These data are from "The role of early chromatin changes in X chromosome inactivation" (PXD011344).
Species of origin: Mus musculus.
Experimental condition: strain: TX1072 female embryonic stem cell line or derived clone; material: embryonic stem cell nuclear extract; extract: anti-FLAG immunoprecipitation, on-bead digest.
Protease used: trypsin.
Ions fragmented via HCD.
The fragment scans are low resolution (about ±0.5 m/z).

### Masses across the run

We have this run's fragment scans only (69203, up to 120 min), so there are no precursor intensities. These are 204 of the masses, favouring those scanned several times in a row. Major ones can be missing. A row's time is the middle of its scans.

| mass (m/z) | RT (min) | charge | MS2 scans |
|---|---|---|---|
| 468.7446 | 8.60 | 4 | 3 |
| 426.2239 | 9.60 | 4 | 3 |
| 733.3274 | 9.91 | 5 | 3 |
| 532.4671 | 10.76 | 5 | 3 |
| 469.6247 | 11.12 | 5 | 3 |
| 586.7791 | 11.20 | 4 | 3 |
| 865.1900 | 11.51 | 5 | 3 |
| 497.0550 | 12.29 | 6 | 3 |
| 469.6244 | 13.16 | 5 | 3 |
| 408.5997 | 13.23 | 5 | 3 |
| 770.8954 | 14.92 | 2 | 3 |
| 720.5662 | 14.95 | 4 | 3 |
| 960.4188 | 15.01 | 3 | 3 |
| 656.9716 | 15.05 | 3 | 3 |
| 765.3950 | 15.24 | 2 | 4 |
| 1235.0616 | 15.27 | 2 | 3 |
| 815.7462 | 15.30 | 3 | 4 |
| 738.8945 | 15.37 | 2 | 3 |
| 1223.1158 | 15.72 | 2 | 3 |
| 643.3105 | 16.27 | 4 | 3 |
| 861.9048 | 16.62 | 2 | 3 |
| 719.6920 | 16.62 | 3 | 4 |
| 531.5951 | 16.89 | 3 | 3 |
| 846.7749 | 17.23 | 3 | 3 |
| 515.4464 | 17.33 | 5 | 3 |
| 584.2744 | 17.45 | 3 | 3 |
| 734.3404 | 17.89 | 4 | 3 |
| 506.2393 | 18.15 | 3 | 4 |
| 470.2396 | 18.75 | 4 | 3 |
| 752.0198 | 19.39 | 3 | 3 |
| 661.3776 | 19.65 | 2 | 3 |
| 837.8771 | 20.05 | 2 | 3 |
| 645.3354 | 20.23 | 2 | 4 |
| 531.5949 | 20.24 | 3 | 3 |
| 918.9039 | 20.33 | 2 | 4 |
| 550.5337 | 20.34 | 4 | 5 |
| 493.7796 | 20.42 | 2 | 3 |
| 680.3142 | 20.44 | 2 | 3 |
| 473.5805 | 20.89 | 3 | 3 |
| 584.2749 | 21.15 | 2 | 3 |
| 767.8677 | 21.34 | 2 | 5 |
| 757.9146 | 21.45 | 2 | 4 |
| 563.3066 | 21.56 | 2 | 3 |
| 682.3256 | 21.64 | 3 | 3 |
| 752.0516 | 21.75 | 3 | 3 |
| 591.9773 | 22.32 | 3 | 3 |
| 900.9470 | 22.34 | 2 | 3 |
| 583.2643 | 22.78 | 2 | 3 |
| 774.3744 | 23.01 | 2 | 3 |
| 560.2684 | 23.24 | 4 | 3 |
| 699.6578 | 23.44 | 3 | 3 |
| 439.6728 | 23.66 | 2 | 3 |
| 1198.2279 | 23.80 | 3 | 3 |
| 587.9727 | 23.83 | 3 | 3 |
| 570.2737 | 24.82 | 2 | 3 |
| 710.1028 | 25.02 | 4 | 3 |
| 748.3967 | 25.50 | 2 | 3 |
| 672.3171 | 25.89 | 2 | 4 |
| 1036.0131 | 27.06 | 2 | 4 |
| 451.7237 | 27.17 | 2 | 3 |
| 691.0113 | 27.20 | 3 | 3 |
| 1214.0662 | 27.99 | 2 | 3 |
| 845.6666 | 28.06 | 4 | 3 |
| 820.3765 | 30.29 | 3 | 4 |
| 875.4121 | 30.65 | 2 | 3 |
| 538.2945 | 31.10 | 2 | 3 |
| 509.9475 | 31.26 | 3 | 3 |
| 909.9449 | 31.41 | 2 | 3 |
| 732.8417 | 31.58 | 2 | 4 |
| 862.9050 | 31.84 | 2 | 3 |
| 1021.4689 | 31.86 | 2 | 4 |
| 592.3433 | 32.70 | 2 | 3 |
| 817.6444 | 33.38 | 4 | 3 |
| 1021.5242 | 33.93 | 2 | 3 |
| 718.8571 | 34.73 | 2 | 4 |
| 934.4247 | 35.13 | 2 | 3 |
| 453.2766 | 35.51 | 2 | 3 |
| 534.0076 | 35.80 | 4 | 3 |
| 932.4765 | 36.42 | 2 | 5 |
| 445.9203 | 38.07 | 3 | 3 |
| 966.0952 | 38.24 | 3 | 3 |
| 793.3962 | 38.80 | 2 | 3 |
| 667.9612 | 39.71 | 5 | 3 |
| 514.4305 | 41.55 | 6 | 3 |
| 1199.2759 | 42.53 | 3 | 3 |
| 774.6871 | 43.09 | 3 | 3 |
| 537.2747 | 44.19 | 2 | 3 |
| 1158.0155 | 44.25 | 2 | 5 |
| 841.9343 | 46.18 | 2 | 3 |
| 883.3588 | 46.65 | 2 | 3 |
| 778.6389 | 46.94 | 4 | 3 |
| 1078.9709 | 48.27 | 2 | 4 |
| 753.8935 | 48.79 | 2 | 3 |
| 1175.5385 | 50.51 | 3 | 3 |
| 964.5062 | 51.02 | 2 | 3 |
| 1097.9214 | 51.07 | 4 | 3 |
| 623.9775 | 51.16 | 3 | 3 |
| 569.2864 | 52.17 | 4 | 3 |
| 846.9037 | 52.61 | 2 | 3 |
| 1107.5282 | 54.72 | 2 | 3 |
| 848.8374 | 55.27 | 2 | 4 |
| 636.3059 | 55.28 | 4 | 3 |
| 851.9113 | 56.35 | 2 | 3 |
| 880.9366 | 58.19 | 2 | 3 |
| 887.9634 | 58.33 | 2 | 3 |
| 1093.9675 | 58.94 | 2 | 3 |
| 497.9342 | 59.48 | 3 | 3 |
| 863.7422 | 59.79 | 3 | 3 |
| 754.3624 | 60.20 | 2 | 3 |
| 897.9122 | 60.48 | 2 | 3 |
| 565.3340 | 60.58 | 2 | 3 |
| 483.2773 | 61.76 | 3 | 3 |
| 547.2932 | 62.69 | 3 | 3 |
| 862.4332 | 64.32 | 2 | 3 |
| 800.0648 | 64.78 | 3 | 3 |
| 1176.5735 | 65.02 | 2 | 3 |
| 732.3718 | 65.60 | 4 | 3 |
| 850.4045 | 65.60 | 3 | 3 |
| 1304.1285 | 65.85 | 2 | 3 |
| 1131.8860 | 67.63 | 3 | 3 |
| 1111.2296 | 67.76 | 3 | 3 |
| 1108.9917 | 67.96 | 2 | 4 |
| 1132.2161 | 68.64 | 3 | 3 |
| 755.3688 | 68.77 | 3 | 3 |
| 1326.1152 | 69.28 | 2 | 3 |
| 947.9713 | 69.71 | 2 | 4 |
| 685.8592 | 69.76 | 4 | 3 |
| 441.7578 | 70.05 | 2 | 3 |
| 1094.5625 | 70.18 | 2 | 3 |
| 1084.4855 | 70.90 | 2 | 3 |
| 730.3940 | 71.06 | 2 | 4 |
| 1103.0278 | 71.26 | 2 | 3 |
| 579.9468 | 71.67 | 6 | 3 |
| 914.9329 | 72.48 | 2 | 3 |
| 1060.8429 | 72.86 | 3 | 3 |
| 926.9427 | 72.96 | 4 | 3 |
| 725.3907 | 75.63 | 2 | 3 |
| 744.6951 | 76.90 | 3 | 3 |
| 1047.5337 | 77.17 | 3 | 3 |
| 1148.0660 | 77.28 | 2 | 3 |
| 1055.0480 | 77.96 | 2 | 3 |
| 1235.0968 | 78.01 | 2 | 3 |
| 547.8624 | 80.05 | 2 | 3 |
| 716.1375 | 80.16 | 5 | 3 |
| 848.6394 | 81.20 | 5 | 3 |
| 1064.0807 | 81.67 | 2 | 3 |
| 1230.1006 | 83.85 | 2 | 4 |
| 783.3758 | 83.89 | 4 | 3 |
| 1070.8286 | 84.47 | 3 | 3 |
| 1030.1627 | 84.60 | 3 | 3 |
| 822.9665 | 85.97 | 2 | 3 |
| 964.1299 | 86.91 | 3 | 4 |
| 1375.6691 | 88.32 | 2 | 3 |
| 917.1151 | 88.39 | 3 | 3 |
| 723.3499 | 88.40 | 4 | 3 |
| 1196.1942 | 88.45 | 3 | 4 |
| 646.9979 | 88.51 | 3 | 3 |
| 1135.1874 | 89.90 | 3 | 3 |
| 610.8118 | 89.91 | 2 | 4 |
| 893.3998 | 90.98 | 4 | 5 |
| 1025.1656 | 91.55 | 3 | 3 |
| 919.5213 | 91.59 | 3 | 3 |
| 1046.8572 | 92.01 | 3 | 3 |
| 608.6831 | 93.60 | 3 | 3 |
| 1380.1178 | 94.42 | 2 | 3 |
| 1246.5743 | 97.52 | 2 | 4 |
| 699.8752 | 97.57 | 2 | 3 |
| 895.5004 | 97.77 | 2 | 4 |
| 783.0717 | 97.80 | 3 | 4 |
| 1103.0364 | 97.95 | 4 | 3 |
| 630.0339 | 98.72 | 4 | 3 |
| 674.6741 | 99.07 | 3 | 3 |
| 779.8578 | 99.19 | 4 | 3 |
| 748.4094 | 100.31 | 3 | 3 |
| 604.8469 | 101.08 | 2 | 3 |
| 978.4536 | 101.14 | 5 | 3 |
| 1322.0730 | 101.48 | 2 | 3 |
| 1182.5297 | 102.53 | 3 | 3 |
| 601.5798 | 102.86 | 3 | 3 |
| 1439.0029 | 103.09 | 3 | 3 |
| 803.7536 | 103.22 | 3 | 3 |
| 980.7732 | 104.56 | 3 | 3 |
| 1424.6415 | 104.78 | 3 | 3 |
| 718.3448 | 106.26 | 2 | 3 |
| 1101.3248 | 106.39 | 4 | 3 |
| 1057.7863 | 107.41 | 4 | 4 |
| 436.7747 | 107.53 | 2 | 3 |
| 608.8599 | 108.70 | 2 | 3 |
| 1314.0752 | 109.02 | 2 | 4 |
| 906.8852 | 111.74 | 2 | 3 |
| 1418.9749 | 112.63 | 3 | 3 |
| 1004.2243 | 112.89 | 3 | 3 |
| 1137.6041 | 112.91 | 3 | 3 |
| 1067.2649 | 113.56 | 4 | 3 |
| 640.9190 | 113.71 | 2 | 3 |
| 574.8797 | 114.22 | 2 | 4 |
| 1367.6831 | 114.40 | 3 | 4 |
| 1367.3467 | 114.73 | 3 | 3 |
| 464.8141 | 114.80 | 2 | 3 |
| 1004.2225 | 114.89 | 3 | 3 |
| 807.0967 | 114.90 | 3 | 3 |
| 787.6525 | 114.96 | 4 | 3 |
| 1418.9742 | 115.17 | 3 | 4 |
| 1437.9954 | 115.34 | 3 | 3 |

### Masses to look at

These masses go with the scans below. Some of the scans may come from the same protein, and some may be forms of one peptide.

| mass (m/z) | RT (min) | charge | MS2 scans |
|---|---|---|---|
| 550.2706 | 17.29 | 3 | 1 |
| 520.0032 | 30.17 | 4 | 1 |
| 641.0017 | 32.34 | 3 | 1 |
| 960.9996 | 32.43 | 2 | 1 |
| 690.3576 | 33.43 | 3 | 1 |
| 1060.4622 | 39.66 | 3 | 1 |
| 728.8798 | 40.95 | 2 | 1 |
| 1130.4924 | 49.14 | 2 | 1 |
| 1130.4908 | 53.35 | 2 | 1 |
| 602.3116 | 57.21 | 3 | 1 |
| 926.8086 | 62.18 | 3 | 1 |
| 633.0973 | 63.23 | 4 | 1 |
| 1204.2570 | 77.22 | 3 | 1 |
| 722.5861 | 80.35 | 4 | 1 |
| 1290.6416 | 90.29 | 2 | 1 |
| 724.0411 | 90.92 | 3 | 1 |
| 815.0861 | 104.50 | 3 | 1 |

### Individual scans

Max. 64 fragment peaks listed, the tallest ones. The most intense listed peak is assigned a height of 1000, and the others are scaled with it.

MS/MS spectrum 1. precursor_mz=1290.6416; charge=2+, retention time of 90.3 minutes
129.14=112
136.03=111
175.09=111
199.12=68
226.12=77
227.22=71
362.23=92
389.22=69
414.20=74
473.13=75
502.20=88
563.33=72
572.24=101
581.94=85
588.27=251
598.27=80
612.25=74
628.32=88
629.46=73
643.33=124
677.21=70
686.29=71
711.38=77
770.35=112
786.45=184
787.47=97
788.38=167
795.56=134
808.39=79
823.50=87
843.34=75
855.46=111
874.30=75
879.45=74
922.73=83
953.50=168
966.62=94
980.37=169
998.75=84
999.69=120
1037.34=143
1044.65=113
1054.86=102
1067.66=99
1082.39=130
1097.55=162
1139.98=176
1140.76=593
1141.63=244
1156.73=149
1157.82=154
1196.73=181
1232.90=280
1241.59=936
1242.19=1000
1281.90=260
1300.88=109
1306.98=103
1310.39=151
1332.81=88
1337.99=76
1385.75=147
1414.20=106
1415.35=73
Top hit: STIEEDLKKLIDLES(ph)PTPESQK 0.85 / STIEEDLKKLIDLESPT(ph)PESQK 0.05
Positional isomers that this scan does not fully resolve.
Peak labels, assuming the first: y3 at 362.23, y5 at 588.27, y7 at 786.45, y8 at 953.50, y9 at 1082.39, y11 at 1310.39, y20²⁺ at 1196.73, b7 at 788.38, b9 at 1044.65, b10 at 1157.82, b12 at 1385.75, y1-H2O at 129.14, y4-H2O at 473.13, y8-H3PO4 at 855.46, y10-H3PO4 at 1097.55, b4-NH3 at 414.20, b7-H2O at 770.35, prec-H3PO4²⁺ at 1241.59, prec-H2O²⁺ at 1281.90, y7 iso1 at 787.47

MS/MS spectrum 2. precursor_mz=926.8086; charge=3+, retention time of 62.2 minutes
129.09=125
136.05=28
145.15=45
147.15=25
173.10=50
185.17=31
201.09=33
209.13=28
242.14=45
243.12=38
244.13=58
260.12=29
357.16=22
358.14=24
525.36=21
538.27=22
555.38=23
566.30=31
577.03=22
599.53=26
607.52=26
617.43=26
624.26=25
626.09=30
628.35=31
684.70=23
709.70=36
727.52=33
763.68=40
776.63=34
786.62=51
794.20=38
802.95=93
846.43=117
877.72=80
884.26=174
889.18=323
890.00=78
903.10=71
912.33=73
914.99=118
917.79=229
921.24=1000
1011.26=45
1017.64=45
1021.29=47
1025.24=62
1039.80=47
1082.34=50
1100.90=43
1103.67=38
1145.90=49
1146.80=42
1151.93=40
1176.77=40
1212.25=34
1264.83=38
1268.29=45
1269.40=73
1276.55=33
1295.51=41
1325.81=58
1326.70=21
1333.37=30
Top hit: LQQRVEGEVNSGVGQDGSLLSSPFFK 0.90
Peak labels: y1 at 147.15, y4 at 538.27, y12 at 1325.81, y24³⁺ at 846.43, y25²⁺ at 1333.37, y25³⁺ at 889.18, b2 at 242.14, b14²⁺ at 727.52, y1-H2O at 129.09, y12 iso1 at 1326.70

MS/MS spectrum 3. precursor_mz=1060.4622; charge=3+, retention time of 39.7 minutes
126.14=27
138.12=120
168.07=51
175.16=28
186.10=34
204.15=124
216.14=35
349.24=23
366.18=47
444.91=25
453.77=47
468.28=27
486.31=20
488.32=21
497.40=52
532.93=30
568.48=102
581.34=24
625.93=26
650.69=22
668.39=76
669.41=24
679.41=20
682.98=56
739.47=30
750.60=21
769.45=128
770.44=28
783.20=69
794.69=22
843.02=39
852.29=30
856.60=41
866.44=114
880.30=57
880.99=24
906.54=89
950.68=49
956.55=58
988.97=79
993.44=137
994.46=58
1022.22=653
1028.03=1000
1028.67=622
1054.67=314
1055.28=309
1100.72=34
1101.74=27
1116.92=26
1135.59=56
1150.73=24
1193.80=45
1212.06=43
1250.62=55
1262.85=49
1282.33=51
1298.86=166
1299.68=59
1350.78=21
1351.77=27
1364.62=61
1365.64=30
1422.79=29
Top hit: SQGGSS(ph)PLSRENSTFSINDAASHTSTMSSR 0.70 / SQGGS(ph)SPLSRENSTFSINDAASHTSTMSSR 0.20 / S(ph)QGGSSPLSRENSTFSINDAASHTSTMSSR 0.10
Positional isomers that this scan does not fully resolve.
Peak labels, assuming the first: y1 at 175.16, y3 at 349.24, y5 at 581.34, y6 at 668.39, y7 at 769.45, y8 at 906.54, y8²⁺ at 453.77, y9 at 993.44, y9²⁺ at 497.40, y10²⁺ at 532.93, y11 at 1135.59, y11²⁺ at 568.48, y12 at 1250.62, y12²⁺ at 625.93, y13 at 1364.62, y13²⁺ at 682.98, y14²⁺ at 739.47, y16²⁺ at 856.60, y18²⁺ at 950.68, y22²⁺ at 1193.80, y24²⁺ at 1298.86, y24³⁺ at 866.44, b2 at 216.14, b26²⁺ at 1350.78, b6-H3PO4 at 486.31, prec-H3PO4³⁺ at 1028.03, prec-H2O³⁺ at 1054.67, y6 iso1 at 669.41, y7 iso1 at 770.44, y9 iso1 at 994.46, y13 iso1 at 1365.64

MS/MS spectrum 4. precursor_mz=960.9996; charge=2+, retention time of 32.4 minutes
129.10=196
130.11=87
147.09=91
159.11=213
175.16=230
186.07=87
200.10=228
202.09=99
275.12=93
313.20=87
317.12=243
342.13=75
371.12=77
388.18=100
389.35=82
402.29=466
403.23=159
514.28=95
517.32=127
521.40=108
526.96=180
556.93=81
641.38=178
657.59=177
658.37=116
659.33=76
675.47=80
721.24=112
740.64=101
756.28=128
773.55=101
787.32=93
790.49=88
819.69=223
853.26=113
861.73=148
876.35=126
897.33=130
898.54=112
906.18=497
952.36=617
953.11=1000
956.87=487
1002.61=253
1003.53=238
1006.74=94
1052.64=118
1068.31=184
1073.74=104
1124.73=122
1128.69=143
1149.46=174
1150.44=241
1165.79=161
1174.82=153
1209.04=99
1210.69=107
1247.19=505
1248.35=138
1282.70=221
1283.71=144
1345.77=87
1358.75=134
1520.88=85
Top hit: AQLQAEVEHLREDNLR 0.99
Peak labels: y1 at 175.16, y3 at 402.29, y4 at 517.32, y8 at 1052.64, y8²⁺ at 526.96, y14²⁺ at 861.73, b2 at 200.10, b3 at 313.20, b6 at 641.38, prec-H2O²⁺ at 952.36, y3 iso1 at 403.23

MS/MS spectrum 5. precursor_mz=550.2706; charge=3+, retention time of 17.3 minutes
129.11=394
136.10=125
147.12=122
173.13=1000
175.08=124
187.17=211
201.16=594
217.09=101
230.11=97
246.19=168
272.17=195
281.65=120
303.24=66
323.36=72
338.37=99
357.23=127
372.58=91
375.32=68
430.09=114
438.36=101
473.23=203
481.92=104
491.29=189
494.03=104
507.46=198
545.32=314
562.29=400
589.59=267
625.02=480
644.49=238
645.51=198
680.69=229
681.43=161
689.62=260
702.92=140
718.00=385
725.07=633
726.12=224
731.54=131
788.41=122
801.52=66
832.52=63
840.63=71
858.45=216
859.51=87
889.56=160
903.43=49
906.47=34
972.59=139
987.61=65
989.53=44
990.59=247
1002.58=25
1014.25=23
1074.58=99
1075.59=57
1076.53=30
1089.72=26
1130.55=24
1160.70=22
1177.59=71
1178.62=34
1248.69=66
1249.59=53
Top hit: SLAEACSEGDVNAVRK 0.99
Peak labels: y1 at 147.12, y2 at 303.24, y4 at 473.23, y7 at 801.52, y8 at 858.45, y8²⁺ at 430.09, y9 at 987.61, y10 at 1074.58, y11 at 1177.59, y11²⁺ at 589.59, y12 at 1248.69, y12²⁺ at 625.02, y13²⁺ at 689.62, y14²⁺ at 725.07, b2 at 201.16, b3 at 272.17, y1-H2O at 129.11, a2 at 173.13, y8 iso1 at 859.51, y10 iso1 at 1075.59, y11 iso1 at 1178.62, y12 iso1 at 1249.59

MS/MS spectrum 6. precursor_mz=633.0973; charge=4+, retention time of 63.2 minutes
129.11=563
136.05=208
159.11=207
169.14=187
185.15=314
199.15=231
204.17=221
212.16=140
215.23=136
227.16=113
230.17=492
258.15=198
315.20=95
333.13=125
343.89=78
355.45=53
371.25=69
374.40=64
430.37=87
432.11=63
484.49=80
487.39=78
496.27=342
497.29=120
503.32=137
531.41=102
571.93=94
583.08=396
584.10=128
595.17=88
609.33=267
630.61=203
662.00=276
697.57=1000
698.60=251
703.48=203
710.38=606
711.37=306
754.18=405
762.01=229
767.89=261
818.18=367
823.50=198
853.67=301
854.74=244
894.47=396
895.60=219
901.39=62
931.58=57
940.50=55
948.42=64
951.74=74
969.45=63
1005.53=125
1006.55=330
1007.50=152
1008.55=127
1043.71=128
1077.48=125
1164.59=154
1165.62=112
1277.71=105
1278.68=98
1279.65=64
Top hit: TKPVTGNLRPEEALQALTIYEGK selected as M+1 0.85
Peak labels: y2 at 204.17, y3 at 333.13, y4 at 496.27, y5 at 609.33, y6 at 710.38, y7 at 823.50, y8 at 894.47, b2 at 230.17, b9²⁺ at 484.49, b12²⁺ at 662.00, b13²⁺ at 697.57, b14²⁺ at 754.18, b15²⁺ at 818.18, b16²⁺ at 853.67, y1-H2O at 129.11, y3-H2O at 315.20, y9-NH3 at 1005.53, b2-H2O at 212.16, b18-H2O²⁺ at 951.74, immonium Y at 136.05, y4 iso1 at 497.29, y6 iso1 at 711.37, y8 iso1 at 895.60

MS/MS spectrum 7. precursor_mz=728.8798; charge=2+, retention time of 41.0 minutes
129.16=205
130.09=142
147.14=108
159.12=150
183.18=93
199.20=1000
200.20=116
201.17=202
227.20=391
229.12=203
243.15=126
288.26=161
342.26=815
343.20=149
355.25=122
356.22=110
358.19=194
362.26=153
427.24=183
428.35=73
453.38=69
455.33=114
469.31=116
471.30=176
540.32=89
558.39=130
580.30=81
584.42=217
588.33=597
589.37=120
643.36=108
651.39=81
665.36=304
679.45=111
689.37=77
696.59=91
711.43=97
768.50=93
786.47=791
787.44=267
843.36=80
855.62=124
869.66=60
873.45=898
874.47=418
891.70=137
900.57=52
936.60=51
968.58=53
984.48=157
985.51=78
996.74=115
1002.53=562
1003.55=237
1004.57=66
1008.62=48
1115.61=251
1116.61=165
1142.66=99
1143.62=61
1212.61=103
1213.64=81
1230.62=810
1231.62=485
Relative to scan 1, this peptide measures about 1123.52 Da lighter. Shared peaks include scan 1's y3, y5 and y7.
Top hit: LIDLESPTPESQK 0.99
Peak labels: y1 at 147.14, y3 at 362.26, y5 at 588.33, y6 at 689.37, y7 at 786.47, y8 at 873.45, y9 at 1002.53, y10 at 1115.61, y10²⁺ at 558.39, y11 at 1230.62, b2 at 227.20, b3 at 342.26, b4 at 455.33, b5 at 584.42, b7 at 768.50, b8 at 869.66, y1-H2O at 129.16, y9-H2O at 984.48, y11-H2O at 1212.61, a2 at 199.20, y5 iso1 at 589.37, y7 iso1 at 787.44, y8 iso1 at 874.47, y9 iso1 at 1003.55, y10 iso1 at 1116.61, y11 iso1 at 1231.62

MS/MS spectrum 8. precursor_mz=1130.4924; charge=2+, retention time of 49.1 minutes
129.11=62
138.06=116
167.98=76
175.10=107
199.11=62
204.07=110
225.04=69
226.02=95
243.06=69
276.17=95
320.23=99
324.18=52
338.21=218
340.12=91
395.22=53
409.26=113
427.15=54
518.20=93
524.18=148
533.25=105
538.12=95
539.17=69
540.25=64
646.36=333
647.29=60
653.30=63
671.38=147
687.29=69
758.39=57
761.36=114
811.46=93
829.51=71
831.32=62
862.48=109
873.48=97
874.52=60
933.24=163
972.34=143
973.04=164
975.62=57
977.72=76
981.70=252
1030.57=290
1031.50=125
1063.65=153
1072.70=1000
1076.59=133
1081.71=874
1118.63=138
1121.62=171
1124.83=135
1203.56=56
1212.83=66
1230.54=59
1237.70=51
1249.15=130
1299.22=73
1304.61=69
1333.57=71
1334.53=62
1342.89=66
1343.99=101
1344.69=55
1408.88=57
Top hit: SLHGEFSASDSS(ph)LTDIQETR 0.80 / SLHGEFSASDS(ph)SLTDIQETR 0.15
Positional isomers that this scan does not fully resolve.
Peak labels, assuming the first: y1 at 175.10, y2 at 276.17, y4 at 533.25, y5 at 646.36, y6 at 761.36, y7 at 862.48, y8 at 975.62, y11 at 1344.69, y18²⁺ at 1030.57, b3 at 338.21, b4 at 395.22, b5 at 524.18, b6 at 671.38, b7 at 758.39, b8 at 829.51, b10 at 1031.50, b11 at 1118.63, y12-H3PO4 at 1333.57, y18-H3PO4²⁺ at 981.70, b3-H2O at 320.23, b6-H2O at 653.30, b8-H2O at 811.46, prec-H3PO4²⁺ at 1081.71, prec-H2O²⁺ at 1121.62, y5 iso1 at 647.29, y12-H3PO4 iso1 at 1334.53

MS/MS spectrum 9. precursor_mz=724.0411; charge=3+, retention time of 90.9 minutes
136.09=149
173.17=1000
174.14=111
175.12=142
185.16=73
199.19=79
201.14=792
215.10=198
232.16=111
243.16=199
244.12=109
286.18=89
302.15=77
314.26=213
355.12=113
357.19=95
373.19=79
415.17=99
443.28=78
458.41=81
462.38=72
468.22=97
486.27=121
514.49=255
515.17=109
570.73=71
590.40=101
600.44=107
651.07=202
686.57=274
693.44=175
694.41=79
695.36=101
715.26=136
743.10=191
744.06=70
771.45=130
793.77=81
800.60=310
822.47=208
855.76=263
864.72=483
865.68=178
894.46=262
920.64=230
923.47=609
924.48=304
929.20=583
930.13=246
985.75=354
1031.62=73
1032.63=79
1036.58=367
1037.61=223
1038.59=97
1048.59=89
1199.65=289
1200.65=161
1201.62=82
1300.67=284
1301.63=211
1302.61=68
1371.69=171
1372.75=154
Top hit: SLLEQDLATYITECSSLKR 0.99
Peak labels: y1 at 175.12, y5 at 590.40, y6 at 693.44, y7 at 822.47, y8 at 923.47, y8²⁺ at 462.38, y9 at 1036.58, y10 at 1199.65, y10²⁺ at 600.44, y11 at 1300.67, y11²⁺ at 651.07, y12 at 1371.69, y12²⁺ at 686.57, y13²⁺ at 743.10, y14²⁺ at 800.60, y15²⁺ at 864.72, y16²⁺ at 929.20, y17²⁺ at 985.75, y18³⁺ at 695.36, b2 at 201.14, b3 at 314.26, b4 at 443.28, a2 at 173.17, a7 at 771.45, b9²⁺ or y4-NH3 at 486.27, immonium Y at 136.09, y6 iso1 at 694.41, y8 iso1 at 924.48, y9 iso1 at 1037.61, y10 iso1 at 1200.65, y11 iso1 at 1301.63, y12 iso1 at 1372.75

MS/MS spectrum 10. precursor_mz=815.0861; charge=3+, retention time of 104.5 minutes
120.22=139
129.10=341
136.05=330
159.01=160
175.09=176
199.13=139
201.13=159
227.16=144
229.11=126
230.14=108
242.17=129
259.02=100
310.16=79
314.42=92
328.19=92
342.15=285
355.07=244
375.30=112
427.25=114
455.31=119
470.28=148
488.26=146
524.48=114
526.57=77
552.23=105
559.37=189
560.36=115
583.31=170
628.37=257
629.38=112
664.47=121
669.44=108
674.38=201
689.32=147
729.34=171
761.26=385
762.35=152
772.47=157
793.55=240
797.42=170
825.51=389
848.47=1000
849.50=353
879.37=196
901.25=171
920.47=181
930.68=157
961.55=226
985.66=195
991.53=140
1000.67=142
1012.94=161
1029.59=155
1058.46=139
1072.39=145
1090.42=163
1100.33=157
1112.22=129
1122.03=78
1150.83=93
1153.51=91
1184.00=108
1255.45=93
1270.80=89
Top hit: LDIIQPLPETCEEISSDALTVR selected as M+1 0.99
Peak labels: y1 at 175.09, y3 at 375.30, y4 at 488.26, y5 at 559.37, y6 at 674.38, y7 at 761.26, y8 at 848.47, y9 at 961.55, y10 at 1090.42, y15²⁺ at 825.51, y17²⁺ at 930.68, b2 at 229.11, b3 at 342.15, b4 at 455.31, b5 at 583.31, b7 at 793.55, y4-H2O at 470.28, y18-H2O²⁺ at 985.66, a2 at 201.13, a4 at 427.25, a9 at 991.53, y7 iso1 at 762.35, y8 iso1 at 849.50

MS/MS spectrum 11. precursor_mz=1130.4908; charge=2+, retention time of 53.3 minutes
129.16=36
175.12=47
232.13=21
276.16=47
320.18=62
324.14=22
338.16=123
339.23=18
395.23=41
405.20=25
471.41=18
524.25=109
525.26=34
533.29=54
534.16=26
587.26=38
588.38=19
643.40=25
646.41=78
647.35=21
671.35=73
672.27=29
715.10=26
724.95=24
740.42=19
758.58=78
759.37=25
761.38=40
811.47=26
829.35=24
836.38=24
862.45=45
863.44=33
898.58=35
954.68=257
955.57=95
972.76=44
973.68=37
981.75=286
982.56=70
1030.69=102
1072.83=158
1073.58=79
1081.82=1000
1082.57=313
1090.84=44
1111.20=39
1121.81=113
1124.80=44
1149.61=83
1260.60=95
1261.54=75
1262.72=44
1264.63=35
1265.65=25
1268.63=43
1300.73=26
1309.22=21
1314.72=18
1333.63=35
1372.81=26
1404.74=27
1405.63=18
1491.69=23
Top hit: SLHGEFSAS(ph)DSSLTDIQETR 0.95
Peak labels: y1 at 175.12, y2 at 276.16, y3 at 405.20, y4 at 533.29, y5 at 646.41, y6 at 761.38, y7 at 862.45, y10 at 1149.61, y11 at 1264.63, y18²⁺ at 1030.69, b3 at 338.16, b4 at 395.23, b5 at 524.25, b6 at 671.35, b8 at 829.35, y12-H3PO4 at 1333.63, y13-H3PO4 at 1404.74, y14-H3PO4 at 1491.69, y18-H3PO4²⁺ at 981.75, b3-H2O at 320.18, b7-H2O at 740.42, b8-H2O at 811.47, b9-H3PO4 at 898.58, b13-H3PO4 at 1300.73, prec-H3PO4²⁺ at 1081.82, prec-H2O²⁺ at 1121.81, b5 iso1 at 525.26, y5 iso1 at 647.35, b6 iso1 at 672.27, y11 iso1 at 1265.65, y13-H3PO4 iso1 at 1405.63

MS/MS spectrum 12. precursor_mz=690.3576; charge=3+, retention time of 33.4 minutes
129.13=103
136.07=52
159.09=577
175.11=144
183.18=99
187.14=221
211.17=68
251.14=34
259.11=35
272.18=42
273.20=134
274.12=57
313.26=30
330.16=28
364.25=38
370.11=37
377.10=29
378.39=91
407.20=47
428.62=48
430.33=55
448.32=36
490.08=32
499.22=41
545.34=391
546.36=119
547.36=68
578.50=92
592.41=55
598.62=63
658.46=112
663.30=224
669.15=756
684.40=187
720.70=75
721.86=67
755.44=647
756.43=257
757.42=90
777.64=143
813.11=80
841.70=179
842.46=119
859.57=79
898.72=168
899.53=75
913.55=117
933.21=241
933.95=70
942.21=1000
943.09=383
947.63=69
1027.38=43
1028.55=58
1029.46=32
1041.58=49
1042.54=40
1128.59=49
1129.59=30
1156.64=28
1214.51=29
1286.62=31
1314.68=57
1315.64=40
Top hit: SVSNGALRQDQGTPLPAMAR 0.99
Peak labels: y1 at 175.11, y4 at 448.32, y5 at 545.34, y5²⁺ at 273.20, y6 at 658.46, y7 at 755.44, y7²⁺ at 378.39, y10 at 1041.58, y14²⁺ at 777.64, y15²⁺ at 813.11, y16²⁺ at 841.70, y17²⁺ at 898.72, y18²⁺ at 942.21, b2 at 187.14, b10 at 1028.55, b13 at 1314.68, y4-H2O at 430.33, y18-H2O²⁺ at 933.21, b6-NH3 at 499.22, a2 at 159.09, y9 or b9 at 913.55, prec-H2O³⁺ at 684.40, y5 iso1 at 546.36, y7 iso1 at 756.43, b10 iso1 at 1029.46, y10 iso1 at 1042.54, b13 iso1 at 1315.64

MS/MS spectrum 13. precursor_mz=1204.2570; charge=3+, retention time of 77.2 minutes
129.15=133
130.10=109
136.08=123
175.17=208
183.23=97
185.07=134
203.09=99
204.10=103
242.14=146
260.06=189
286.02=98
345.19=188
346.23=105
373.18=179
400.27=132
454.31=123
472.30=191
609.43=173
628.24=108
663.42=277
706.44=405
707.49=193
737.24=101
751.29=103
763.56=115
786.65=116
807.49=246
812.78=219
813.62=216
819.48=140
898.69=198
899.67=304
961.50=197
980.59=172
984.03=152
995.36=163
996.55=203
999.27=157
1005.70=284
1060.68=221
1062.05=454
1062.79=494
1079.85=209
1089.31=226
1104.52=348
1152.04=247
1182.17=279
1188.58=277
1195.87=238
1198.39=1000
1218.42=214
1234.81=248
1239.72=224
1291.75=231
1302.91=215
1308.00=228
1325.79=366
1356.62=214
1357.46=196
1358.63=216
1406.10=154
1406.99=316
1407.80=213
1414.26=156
Top hit: EAGQRPVEEFELCLPDGDVSIHGAVGASELANTAK selected as M+1 0.85
Peak labels: y10 at 961.50, y11 at 1060.68, y13 at 1188.58, y14 at 1325.79, y14²⁺ at 663.42, y16²⁺ at 763.56, y26²⁺ at 1308.00, b9 at 996.55, y1-H2O at 129.15, b2-H2O at 183.23, prec-H2O³⁺ at 1198.39

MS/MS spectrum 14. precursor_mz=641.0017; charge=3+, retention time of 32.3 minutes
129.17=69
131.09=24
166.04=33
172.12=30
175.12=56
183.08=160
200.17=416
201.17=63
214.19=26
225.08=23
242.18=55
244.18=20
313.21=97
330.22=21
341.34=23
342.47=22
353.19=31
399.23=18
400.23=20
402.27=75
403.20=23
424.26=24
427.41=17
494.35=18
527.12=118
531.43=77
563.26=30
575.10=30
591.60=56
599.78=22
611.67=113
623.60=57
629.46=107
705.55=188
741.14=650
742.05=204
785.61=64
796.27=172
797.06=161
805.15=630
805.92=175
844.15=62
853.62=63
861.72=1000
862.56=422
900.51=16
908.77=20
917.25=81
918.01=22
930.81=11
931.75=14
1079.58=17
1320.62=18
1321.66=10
The same neutral mass as scan 4, in a different charge state and at about the same time. Shared peaks include that scan's b2, b3, y1, y3, y8²⁺ and y14²⁺.
Top hit: AQLQAEVEHLREDNLR 0.99
Peak labels: y1 at 175.12, y3 at 402.27, y8²⁺ at 527.12, y9²⁺ at 591.60, y11²⁺ at 705.55, y12²⁺ at 741.14, y13²⁺ at 805.15, y14²⁺ at 861.72, b2 at 200.17, b3 at 313.21, b2-NH3 at 183.08, b4-NH3 at 424.26, a2 at 172.12, y15-H2O³⁺ or y15-NH3³⁺ at 611.67, b11-H2O²⁺ or y5-NH3 at 629.46, y13-H2O²⁺ or y13-NH3²⁺ at 796.27, y3 iso1 at 403.20

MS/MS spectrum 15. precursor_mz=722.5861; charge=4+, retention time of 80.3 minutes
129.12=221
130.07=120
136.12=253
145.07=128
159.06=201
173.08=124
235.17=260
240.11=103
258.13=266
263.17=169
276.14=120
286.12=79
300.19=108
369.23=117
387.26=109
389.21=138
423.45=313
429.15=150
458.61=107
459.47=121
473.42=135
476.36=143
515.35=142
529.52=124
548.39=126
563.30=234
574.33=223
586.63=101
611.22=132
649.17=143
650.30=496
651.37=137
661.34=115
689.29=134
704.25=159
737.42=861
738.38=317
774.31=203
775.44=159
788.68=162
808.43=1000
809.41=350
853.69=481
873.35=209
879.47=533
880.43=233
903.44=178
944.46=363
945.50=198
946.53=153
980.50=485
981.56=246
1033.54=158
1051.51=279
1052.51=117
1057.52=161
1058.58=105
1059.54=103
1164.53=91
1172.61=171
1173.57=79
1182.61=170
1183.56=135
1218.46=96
Top hit: CRGPTAMGPAQPWLFSGPSQESSQPDR 0.90
Peak labels: y3 at 387.26, y6 at 689.29, y9 at 1033.54, y19²⁺ at 1057.52, b8 at 774.31, b17²⁺ at 879.47, y3-H2O at 369.23, b3-NH3 at 300.19, b5²⁺ or y4²⁺ at 258.13, y4 or b5 at 515.35, immonium W at 159.06

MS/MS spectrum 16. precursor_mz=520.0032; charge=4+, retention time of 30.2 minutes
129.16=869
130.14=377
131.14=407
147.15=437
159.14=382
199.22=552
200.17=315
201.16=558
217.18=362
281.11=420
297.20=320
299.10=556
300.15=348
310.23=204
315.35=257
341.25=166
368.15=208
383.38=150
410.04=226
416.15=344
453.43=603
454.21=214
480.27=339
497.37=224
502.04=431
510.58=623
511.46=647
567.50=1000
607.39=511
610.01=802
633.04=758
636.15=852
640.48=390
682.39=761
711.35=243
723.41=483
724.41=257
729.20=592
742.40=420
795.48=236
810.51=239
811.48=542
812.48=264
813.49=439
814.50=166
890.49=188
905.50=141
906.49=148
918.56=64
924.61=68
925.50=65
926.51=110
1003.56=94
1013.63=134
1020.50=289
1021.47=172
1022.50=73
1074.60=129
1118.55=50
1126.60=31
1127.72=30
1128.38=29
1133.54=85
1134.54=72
Top hit: EGAQKEGLMLDSHEELYK 0.99
Peak labels: y1 at 147.15, y2 at 310.23, y5²⁺ at 341.25, y6²⁺ at 410.04, y7 at 905.50, y7²⁺ at 453.43, y8 at 1020.50, y9 at 1133.54, y9²⁺ at 567.50, y10²⁺ at 633.04, y15³⁺ at 607.39, b8 at 813.49, y1-H2O at 129.16, y8-NH3 at 1003.56, b4-H2O at 368.15, b5-NH3 at 497.37, b8-H2O at 795.48, b9-H2O at 926.51, a2 at 159.14, b8 iso1 at 814.50, y8 iso1 at 1021.47, y9 iso1 at 1134.54

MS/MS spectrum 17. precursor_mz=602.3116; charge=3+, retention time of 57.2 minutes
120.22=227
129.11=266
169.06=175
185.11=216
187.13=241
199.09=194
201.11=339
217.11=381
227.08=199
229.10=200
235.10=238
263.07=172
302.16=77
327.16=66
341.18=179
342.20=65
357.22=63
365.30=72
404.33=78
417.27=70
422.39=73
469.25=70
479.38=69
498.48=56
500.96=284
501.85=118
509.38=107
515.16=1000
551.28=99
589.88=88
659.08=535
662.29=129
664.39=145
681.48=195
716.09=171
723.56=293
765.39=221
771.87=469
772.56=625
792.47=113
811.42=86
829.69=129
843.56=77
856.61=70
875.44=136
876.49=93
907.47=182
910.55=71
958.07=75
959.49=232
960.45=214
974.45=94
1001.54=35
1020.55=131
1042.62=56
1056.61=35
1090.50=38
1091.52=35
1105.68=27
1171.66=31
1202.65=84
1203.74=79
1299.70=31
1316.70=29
Top hit: FDPENPQTLRLEFAK 0.99
Peak labels: y3 at 365.30, y9 at 1105.68, y10 at 1202.65, y11 at 1316.70, y11²⁺ at 659.08, y12²⁺ at 723.56, y13²⁺ at 771.87, y13³⁺ at 515.16, y14²⁺ at 829.69, b2 at 263.07, b9 at 1042.62, y1-H2O at 129.11, y2-NH3 at 201.11, y11-NH3 at 1299.70, a2 at 235.10, immonium F at 120.22, y10 iso1 at 1203.74

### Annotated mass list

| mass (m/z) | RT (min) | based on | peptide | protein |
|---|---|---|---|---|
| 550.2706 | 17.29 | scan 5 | SLAEACSEGDVNAVRK | Ankrd17 |
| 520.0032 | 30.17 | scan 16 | EGAQKEGLMLDSHEELYK | Dync1h1 |
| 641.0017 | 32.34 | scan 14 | AQLQAEVEHLREDNLR | Sipa1l1 |
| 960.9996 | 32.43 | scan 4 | AQLQAEVEHLREDNLR | Sipa1l1 |
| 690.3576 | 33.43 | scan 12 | SVSNGALRQDQGTPLPAMAR | Ptpn14 |
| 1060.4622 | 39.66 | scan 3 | SQGGSS(ph)PLSRENSTFSINDAASHTSTMSSR (site uncertain) | Sipa1l1 |
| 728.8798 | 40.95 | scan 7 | LIDLESPTPESQK | Sipa1l1 |
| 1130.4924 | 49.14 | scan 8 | SLHGEFSASDSS(ph)LTDIQETR (site uncertain) | Sipa1l1 |
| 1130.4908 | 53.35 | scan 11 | SLHGEFSAS(ph)DSSLTDIQETR | Sipa1l1 |
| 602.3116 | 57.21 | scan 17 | FDPENPQTLRLEFAK | Rbpms2 |
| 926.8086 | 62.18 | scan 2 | LQQRVEGEVNSGVGQDGSLLSSPFFK | Predicted gene, 58354 (A0AAQ4VMW9) |
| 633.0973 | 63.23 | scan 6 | TKPVTGNLRPEEALQALTIYEGK selected as M+1 | Dync1h1 |
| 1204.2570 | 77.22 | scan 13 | EAGQRPVEEFELCLPDGDVSIHGAVGASELANTAK selected as M+1 | Cit |
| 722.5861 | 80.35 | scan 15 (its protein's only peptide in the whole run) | CRGPTAMGPAQPWLFSGPSQESSQPDR | Repin1 (rests on one peptide) |
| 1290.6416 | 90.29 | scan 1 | STIEEDLKKLIDLES(ph)PTPESQK (site uncertain) | Sipa1l1 |
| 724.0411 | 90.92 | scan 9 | SLLEQDLATYITECSSLKR | Cit |
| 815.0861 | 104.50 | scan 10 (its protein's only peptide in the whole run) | LDIIQPLPETCEEISSDALTVR selected as M+1 | Vps41 (rests on one peptide) |

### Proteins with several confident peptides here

- Scans 1, 3, 4, 7, 8, 11 and 14: 5 peptides of Signal-induced proliferation-associated 1-like protein 1 (Sipa1l1, Q8C0T5). These scans cover residues 1379-1408, 1514-1535, 1618-1637 and 1741-1756 of its 1782 residues.
- Scans 6 and 16: 2 peptides of Cytoplasmic dynein 1 heavy chain 1 (Dync1h1, Q9JHU4). These scans cover residues 1262-1284 and 3033-3050 of its 4644 residues.
- Scans 9 and 13: 2 peptides of Citron Rho-interacting kinase (Cit, P49025). These scans cover residues 500-518 and 1510-1544 of its 2055 residues.